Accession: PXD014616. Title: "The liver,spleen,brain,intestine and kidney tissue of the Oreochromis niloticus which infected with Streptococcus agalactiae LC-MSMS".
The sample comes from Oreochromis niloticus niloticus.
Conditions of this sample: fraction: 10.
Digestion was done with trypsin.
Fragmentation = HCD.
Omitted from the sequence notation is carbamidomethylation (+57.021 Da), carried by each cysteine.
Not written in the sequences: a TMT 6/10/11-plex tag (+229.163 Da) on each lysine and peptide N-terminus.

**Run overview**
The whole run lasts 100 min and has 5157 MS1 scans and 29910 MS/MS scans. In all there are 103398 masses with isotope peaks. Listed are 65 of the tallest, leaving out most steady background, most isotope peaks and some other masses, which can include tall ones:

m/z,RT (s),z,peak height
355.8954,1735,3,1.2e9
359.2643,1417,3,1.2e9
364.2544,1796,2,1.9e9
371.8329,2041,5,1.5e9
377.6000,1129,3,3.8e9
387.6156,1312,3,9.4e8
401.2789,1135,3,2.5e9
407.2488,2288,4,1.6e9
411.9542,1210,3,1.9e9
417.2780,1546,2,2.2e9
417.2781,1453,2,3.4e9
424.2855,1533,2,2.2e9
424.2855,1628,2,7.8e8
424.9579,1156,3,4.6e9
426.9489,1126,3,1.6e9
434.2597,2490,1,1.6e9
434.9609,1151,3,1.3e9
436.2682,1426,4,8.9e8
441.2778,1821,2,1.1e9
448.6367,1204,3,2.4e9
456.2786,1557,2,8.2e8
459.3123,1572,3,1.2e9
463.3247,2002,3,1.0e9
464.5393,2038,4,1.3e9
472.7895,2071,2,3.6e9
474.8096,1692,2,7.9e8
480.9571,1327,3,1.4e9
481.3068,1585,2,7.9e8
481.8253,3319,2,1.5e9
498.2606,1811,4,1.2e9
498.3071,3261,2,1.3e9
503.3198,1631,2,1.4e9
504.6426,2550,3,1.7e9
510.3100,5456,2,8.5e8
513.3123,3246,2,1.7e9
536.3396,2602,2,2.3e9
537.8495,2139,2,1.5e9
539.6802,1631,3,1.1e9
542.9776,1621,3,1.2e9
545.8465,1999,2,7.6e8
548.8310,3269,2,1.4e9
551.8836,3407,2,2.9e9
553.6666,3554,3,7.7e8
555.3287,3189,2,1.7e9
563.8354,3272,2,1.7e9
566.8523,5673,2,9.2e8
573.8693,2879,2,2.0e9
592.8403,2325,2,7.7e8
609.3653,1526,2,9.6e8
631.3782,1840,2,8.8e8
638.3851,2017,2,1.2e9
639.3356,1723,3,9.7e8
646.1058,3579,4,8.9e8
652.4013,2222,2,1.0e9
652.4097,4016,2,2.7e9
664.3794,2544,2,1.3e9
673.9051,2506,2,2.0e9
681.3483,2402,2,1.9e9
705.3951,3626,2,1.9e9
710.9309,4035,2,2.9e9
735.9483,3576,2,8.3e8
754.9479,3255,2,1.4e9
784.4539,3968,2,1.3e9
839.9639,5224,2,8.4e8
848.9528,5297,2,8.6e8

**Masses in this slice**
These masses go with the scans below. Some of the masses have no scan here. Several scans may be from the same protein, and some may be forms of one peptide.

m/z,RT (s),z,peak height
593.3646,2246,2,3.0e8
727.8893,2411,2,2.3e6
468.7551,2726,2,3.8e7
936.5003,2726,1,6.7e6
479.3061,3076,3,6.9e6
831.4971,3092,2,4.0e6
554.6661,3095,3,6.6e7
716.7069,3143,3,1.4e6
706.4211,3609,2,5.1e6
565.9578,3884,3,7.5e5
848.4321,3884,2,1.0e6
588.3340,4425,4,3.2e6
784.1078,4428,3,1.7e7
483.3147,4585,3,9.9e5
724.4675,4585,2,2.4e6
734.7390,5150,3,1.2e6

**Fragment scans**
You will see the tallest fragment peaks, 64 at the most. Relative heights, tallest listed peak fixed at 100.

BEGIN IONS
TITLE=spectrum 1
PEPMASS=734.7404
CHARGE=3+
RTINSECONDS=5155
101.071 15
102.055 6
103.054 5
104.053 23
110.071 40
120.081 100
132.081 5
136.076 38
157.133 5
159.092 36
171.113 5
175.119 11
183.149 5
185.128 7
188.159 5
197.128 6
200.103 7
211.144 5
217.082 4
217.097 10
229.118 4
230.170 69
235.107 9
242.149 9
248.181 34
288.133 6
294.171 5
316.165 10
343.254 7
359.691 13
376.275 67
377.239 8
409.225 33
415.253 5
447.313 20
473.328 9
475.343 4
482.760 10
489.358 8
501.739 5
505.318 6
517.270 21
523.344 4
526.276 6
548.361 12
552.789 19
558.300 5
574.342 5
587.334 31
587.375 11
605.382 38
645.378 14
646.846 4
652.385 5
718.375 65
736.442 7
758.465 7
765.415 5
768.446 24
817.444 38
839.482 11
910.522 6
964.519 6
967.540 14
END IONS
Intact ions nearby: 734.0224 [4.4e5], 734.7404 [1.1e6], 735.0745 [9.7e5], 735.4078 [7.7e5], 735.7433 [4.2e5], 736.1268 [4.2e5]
Peaks accounted for: {"immonium M": 104.05, "immonium F": 120.08, "immonium Y": 136.08, "int. AL-28": 157.13, "int. LG": 171.11, "int. AL": 185.13, "int. GAA": 200.10, "int. FS-18": 217.10, "tag ion": 230.17, "int. FS": 235.11, "int. ALG": 242.15, "y1": 376.28, "y2": 447.31, "y3": 548.36, "b5": 587.33, "y4-18": 587.38, "y4": 605.38, "b6": 718.38, "y5": 768.45, "b7": 817.44, "y6": 839.48, "y7": 910.52, "b8": 964.52, "y8": 967.54}
Potential peptides:
- GASAAMVFSALGAAYGTAK (prob. 99%)

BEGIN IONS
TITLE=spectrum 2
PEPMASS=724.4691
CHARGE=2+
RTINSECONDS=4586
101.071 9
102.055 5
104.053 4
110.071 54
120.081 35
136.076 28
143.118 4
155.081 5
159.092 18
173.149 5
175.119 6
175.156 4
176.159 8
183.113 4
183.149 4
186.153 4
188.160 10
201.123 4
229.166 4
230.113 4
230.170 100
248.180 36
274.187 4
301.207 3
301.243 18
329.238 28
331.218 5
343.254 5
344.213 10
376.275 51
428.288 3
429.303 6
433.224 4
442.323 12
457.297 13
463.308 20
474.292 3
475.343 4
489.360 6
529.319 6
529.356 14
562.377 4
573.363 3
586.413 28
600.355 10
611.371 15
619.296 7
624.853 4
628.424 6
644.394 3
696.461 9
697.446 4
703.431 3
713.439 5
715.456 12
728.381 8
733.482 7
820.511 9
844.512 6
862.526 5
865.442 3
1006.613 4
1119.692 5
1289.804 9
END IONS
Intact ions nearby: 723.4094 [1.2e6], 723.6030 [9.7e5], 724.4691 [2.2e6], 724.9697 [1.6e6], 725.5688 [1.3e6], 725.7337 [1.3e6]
Peaks accounted for: {"immonium F": 120.08, "tag ion": 230.17, "a1": 301.24, "b1": 329.24, "y1": 376.28, "b2": 442.32, "y2": 489.36, "b3": 529.36, "y3": 586.41, "b4": 628.42, "b5-18": 697.45, "b5": 715.46, "y4": 733.48, "y5": 820.51, "b6-18": 844.51, "b6": 862.53, "y7": 1006.61, "y8": 1119.69}
Potential peptides:
- VLSVSFPIK (prob. 99%)

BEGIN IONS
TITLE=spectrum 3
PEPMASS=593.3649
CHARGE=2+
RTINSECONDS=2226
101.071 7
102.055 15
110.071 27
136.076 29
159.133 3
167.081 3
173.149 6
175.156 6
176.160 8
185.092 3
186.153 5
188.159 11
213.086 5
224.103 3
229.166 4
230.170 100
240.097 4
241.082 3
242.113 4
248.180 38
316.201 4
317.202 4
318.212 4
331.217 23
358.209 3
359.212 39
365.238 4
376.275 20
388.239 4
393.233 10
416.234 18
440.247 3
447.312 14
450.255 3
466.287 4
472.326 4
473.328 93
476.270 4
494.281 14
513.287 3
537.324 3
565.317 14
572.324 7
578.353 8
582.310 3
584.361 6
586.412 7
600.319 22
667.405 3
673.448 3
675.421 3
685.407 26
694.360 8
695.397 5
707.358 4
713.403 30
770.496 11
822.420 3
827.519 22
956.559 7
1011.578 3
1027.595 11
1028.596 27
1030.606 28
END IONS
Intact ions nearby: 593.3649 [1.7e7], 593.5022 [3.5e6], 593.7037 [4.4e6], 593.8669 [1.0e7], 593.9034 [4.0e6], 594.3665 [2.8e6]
Peaks accounted for: {"immonium E": 102.06, "int. GPS-18": 224.10, "tag ion": 230.17, "int. GPS": 242.11, "a1": 331.22, "b1": 359.21, "y1": 376.28, "a2": 388.24, "b2": 416.23, "y2": 473.33, "b3": 513.29, "a4": 572.32, "b4-18": 582.31, "prec-18^2+": 584.36, "y3": 586.41, "b4": 600.32, "y4": 673.45, "a5": 685.41, "b5-18": 695.40, "b5": 713.40, "y5": 770.50, "y6": 827.52}
Potential peptides:
- EGPSLPK (prob. 50%)

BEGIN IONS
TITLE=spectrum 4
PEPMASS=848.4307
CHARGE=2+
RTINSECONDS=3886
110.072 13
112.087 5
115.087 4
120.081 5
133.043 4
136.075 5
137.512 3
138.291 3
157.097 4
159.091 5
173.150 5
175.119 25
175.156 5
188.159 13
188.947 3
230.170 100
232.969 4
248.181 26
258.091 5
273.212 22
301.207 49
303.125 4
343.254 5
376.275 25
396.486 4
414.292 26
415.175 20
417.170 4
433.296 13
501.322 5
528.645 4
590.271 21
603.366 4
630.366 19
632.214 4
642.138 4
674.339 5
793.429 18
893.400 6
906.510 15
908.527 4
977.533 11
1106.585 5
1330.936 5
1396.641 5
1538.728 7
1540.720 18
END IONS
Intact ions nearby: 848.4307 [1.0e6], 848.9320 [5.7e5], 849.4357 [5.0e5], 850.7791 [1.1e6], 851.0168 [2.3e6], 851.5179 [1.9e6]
Peaks accounted for: {"immonium R-17": 112.09, "immonium C(cam)": 133.04, "immonium Y": 136.08, "y1": 175.12, "tag ion": 230.17, "int. PC": 258.09, "a1": 273.21, "b1": 301.21, "b2": 414.29, "y3-17": 415.18, "b3": 501.32, "y5": 590.27, "b4": 630.37, "b5": 793.43, "b6": 906.51, "b8": 1106.59}
Potential peptides:
- ALSEYLAEASPCR (prob. 99%)

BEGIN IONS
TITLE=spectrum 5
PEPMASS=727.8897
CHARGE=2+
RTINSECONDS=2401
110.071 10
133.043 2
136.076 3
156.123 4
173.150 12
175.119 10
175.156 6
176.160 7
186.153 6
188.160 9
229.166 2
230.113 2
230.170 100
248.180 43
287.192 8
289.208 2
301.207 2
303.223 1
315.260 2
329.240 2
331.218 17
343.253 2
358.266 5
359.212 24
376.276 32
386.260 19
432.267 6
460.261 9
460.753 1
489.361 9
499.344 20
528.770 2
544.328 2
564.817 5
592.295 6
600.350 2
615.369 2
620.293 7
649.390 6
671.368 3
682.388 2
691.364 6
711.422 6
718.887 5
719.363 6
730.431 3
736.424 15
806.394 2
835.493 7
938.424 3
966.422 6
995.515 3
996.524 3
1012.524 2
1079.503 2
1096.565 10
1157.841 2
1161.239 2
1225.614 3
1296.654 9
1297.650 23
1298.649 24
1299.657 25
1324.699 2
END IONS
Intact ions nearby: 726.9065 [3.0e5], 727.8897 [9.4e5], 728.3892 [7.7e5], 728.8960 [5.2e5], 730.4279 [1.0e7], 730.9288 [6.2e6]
Peaks accounted for: {"immonium C(cam)": 133.04, "tag ion": 230.17, "a1": 331.22, "y1-18": 358.27, "b1": 359.21, "y1": 376.28, "a2": 432.27, "b2": 460.26, "y2": 489.36, "a3": 592.30, "b3": 620.29, "y3": 649.39, "a4": 691.36, "prec-18^2+": 718.89, "b4": 719.36, "y4": 736.42, "b5": 806.39, "y5": 835.49, "a6": 938.42, "b6": 966.42, "y6": 995.52, "y6 isotope": 996.52, "b7": 1079.50, "y7": 1096.57}
Potential peptides:
- ETCVSCLK (prob. 99%)

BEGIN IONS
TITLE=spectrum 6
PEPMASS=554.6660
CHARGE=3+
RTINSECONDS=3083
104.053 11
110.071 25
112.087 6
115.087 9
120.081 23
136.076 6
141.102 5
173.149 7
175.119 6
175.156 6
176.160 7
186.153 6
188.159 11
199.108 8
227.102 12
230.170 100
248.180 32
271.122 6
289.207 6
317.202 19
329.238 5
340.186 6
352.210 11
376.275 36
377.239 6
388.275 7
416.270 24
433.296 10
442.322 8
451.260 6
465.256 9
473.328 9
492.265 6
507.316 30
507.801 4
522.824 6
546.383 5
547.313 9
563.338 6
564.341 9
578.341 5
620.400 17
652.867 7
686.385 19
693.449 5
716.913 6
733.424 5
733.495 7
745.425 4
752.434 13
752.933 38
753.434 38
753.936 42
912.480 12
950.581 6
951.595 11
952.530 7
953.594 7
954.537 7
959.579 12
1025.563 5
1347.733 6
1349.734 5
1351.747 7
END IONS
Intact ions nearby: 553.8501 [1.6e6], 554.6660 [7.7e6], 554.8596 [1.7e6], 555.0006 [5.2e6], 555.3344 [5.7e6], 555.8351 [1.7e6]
Peaks accounted for: {"immonium M": 104.05, "immonium R-17": 112.09, "tag ion": 230.17, "a1": 289.21, "b1": 317.20, "int. PEL": 340.19, "b4^2+": 352.21, "y1": 376.28, "a2": 388.28, "b2": 416.27, "b6^2+": 465.26, "y2": 507.32, "b3": 547.31, "b8^2+": 578.34, "y3": 620.40, "b4-17": 686.39, "b6-17": 912.48, "y6": 959.58, "b7-17": 1025.56}
Potential peptides:
- SVMRPELIMK (prob. 99%)

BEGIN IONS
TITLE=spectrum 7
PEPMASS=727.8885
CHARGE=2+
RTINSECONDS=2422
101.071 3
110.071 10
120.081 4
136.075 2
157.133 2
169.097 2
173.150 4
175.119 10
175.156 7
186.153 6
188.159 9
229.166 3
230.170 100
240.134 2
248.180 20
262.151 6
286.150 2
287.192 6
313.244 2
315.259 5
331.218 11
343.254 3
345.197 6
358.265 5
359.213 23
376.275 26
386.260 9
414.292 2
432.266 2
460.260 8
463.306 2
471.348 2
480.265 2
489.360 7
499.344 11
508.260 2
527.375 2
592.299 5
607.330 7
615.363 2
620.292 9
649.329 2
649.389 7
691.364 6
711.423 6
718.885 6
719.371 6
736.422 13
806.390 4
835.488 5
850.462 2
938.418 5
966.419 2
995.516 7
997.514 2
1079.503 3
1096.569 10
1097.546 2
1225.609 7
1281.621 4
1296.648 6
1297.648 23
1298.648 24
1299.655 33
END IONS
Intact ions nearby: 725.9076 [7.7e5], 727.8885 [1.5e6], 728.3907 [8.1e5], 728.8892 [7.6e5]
Same precursor as scan 5 and at about the same time. The peaks in common include that scan's b7, y1, y2, y3, y4, y5, y6 and y7.
Peaks accounted for: {"tag ion": 230.17, "a1": 331.22, "y1-18": 358.27, "b1": 359.21, "y1": 376.28, "a2": 432.27, "b2": 460.26, "y2-18": 471.35, "y2": 489.36, "a3": 592.30, "b3": 620.29, "y3": 649.39, "prec-18^2+": 718.89, "y4": 736.42, "b5": 806.39, "y5": 835.49, "b6": 966.42, "y6": 995.52, "b7": 1079.50, "y7": 1096.57}
Potential peptides:
- ETCVSCLK (prob. 99%)

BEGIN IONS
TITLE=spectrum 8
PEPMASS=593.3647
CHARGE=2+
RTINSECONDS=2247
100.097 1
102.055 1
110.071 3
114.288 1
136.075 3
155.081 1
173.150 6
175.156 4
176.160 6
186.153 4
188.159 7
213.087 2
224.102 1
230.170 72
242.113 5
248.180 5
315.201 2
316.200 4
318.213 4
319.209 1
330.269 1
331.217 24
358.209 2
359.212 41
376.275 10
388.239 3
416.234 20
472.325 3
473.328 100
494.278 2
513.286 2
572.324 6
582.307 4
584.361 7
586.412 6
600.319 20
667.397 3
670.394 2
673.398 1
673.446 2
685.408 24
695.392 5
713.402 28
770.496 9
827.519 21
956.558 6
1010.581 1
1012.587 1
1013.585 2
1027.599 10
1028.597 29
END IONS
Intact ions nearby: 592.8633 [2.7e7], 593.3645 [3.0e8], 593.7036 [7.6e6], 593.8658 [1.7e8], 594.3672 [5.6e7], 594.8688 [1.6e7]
Peaks accounted for: {"immonium E": 102.06, "int. GP": 155.08, "int. GPS-18": 224.10, "tag ion": 230.17, "int. GPS": 242.11, "a1": 331.22, "b1": 359.21, "y1": 376.28, "a2": 388.24, "b2": 416.23, "y2": 473.33, "b3": 513.29, "a4": 572.32, "b4-18": 582.31, "prec-18^2+": 584.36, "y3": 586.41, "b4": 600.32, "y4": 673.45, "a5": 685.41, "b5-18": 695.39, "b5": 713.40, "y5": 770.50, "y6": 827.52}
Potential peptides:
- EGPSLPK (prob. 60%)

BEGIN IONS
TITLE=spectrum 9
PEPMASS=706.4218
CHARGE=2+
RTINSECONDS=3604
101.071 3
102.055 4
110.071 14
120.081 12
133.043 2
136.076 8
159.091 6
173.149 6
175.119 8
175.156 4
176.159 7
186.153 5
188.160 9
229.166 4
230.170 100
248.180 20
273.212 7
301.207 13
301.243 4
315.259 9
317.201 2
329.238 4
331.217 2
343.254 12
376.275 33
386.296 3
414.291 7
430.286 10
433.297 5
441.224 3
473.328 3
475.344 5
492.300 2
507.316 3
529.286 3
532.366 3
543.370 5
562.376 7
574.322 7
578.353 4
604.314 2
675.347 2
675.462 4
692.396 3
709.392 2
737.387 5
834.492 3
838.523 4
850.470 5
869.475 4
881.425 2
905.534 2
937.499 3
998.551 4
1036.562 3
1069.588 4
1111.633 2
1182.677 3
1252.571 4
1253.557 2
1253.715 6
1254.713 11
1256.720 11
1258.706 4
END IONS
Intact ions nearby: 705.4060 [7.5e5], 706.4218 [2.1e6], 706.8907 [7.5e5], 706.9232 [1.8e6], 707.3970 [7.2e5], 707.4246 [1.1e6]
Peaks accounted for: {"immonium C(cam)": 133.04, "immonium Y": 136.08, "tag ion": 230.17, "a1": 273.21, "b1": 301.21, "y1": 376.28, "a2": 386.30, "b2": 414.29, "y2": 475.34, "y3": 562.38, "b3": 574.32, "y4": 675.46, "a4": 709.39, "b4": 737.39, "y5": 838.52, "b5": 850.47, "b6": 937.50, "y6": 998.55, "b7": 1036.56, "y7": 1111.63}
Potential peptides:
- ALCYLSVK (prob. 99%)

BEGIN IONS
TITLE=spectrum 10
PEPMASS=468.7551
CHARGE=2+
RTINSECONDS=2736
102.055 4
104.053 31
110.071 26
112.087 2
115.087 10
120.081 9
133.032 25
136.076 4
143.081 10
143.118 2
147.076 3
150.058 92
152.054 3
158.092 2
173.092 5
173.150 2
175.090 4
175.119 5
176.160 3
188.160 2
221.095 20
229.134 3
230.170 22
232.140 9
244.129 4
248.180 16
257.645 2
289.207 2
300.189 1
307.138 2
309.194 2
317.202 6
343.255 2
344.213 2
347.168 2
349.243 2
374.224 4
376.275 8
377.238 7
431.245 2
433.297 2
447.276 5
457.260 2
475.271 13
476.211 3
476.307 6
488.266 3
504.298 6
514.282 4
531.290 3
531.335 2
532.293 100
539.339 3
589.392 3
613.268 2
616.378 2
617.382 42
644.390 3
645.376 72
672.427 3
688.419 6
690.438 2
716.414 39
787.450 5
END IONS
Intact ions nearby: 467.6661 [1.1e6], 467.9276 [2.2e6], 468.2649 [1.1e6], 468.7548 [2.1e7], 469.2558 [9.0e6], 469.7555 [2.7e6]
Peaks accounted for: {"immonium M": 104.05, "int. AA-28": 115.09, "int. AA": 143.08, "y1": 150.06, "y2": 221.10, "tag ion": 230.17, "a1": 289.21, "b1": 317.20, "b2": 374.22, "a3": 447.28, "b3-18": 457.26, "b3": 475.27, "a4": 504.30, "b4-18": 514.28, "b4": 532.29, "a5": 617.38, "b5": 645.38, "a6": 688.42, "b6": 716.41, "b7": 787.45}
Potential peptides:
- SGTGIAAM (prob. 99%)

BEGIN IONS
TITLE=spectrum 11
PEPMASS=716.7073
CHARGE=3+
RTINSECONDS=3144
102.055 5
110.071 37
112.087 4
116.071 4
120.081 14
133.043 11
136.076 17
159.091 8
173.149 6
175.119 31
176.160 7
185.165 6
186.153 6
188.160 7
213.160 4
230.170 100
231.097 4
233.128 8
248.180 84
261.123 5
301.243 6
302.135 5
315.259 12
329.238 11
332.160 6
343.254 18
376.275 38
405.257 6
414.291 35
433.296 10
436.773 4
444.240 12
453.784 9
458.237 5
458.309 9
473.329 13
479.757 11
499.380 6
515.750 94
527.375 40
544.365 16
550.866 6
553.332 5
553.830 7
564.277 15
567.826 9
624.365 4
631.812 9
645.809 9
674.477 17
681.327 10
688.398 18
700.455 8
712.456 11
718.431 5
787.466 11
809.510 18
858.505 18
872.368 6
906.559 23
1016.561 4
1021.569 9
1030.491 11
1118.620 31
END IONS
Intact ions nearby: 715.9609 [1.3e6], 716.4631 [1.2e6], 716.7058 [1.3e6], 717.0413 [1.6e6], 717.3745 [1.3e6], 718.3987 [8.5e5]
Peaks accounted for: {"immonium E": 102.06, "immonium R-17": 112.09, "immonium C(cam)": 133.04, "immonium Y": 136.08, "y1": 175.12, "tag ion": 230.17, "int. TEA": 302.14, "int. PYA": 332.16, "b6^2+": 458.24, "y4": 458.31, "b7^2+": 515.75, "b3-17": 553.33, "b8^2+": 564.28, "b4-17": 624.37, "b9^2+": 645.81, "b10^2+": 681.33, "y6": 688.40, "y7": 787.47, "y8": 858.51, "y9": 1021.57, "b7": 1030.49, "y10": 1118.62}
Potential peptides:
- RPSANCDPYAVTEALVR (prob. 99%)

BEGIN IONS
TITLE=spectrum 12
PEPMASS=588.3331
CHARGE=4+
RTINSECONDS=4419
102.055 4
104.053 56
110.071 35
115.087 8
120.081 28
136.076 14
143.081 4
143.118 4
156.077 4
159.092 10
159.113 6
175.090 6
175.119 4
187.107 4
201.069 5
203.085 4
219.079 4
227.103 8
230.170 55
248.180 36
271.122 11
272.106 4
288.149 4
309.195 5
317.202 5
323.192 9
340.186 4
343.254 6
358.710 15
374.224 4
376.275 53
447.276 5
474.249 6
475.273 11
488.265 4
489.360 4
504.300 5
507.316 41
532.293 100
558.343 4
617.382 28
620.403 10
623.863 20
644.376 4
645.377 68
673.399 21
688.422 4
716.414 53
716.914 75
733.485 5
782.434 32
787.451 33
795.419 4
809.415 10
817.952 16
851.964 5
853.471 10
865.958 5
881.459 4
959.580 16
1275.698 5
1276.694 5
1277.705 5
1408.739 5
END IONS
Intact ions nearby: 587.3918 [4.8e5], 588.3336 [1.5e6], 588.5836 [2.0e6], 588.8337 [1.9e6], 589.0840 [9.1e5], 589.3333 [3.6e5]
Compared with scan 6, this peptide measures about 688.33 Da heavier. Shared peaks include that scan's b1, y1, y2, y3 and y6. Moved by the same mass, divided by the ion's charge: that scan's b6^2+ to 809.42 (b14^2+ here).
Peaks accounted for: {"immonium E": 102.06, "immonium M": 104.05, "int. AA-28": 115.09, "int. AA": 143.08, "int. SV-28": 159.11, "int. AM-28": 175.09, "int. SV": 187.11, "int. MS-18": 201.07, "int. AM": 203.09, "int. MS": 219.08, "int. PE": 227.10, "tag ion": 230.17, "int. MR": 288.15, "b1": 317.20, "int. PEL": 340.19, "b2": 374.22, "y1": 376.28, "a3": 447.28, "int. SVMR": 474.25, "b3": 475.27, "a4": 504.30, "y2": 507.32, "b4": 532.29, "y7^2+": 558.34, "a5": 617.38, "y3": 620.40, "y8^2+": 623.86, "b5": 645.38, "y9^2+": 673.40, "a6": 688.42, "b6": 716.41, "y10^2+": 716.91, "y4": 733.49, "y11^2+": 782.43, "b7": 787.45, "b14^2+": 809.42, "y12^2+": 817.95, "y13^2+": 853.47, "b15^2+": 865.96, "y6": 959.58}
Potential peptides:
- SGTGIAAMSVMRPELIMK (prob. 99%)

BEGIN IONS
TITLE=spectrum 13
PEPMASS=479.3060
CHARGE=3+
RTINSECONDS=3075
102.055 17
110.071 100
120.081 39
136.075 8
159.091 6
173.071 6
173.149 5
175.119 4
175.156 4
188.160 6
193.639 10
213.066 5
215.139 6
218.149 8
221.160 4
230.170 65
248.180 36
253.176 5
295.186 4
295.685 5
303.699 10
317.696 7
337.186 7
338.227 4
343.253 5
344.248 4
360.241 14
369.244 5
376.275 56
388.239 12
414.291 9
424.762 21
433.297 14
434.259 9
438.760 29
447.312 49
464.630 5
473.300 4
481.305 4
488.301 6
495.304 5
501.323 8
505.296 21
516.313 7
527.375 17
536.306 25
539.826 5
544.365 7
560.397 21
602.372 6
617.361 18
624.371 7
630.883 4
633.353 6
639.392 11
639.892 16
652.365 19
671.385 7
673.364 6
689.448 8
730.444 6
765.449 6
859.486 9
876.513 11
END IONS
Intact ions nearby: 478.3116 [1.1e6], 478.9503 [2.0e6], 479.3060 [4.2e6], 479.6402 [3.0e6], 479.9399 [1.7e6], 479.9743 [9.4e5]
Peaks accounted for: {"immonium E": 102.06, "immonium F": 120.08, "b1^2+": 193.64, "tag ion": 230.17, "b3^2+": 317.70, "y1": 376.28, "b5^2+": 438.76, "y2": 447.31, "prec-18^3+": 473.30, "b6^2+": 495.30, "b2-17": 516.31, "y3": 560.40, "b3-17": 617.36, "b4-17": 730.44, "b5-17": 859.49, "b5": 876.51}
Potential peptides:
- RFTIELAK (prob. 99%)

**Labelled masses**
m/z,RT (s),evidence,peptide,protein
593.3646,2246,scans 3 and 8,EGPSLPK (uncertain),-
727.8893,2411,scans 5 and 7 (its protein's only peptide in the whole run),ETCVSCLK,lima1a (rests on one peptide)
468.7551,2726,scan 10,SGTGIAAM,ATP6V0C
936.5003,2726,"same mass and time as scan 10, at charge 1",SGTGIAAM,ATP6V0C
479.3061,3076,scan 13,RFTIELAK,glud1b
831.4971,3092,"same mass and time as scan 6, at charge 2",SVMRPELIMK,ATP6V0C
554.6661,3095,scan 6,SVMRPELIMK,ATP6V0C
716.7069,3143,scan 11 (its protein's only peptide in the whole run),RPSANCDPYAVTEALVR,GLUL (rests on one peptide)
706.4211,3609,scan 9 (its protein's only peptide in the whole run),ALCYLSVK,Translocase of outer mitochondrial membrane 34 (I3IV13) (rests on one peptide)
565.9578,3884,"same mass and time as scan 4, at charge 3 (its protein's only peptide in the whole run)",ALSEYLAEASPCR,Complement component C8 beta chain (H2EP76) (rests on one peptide)
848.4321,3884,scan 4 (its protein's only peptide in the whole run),ALSEYLAEASPCR,Complement component C8 beta chain (H2EP76) (rests on one peptide)
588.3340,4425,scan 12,SGTGIAAMSVMRPELIMK,ATP6V0C
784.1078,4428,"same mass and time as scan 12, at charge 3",SGTGIAAMSVMRPELIMK,ATP6V0C
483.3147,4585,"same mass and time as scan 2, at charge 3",VLSVSFPIK,glud1b
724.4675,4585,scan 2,VLSVSFPIK,glud1b
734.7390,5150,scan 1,GASAAMVFSALGAAYGTAK,ATP6V0C

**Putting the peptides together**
- Scans 1, 6, 10 and 12: 4 peptides of V-type proton ATPase proteolipid subunit (ATP6V0C, A0A669EH34). These scans cover residues 17-53 of its 155 residues.
- Scans 2 and 13: 2 peptides of glutamate dehydrogenase [NAD(P)(+)] (glud1b, A0A669F794). These scans cover residues 99-107 and 188-195 of its 542 residues.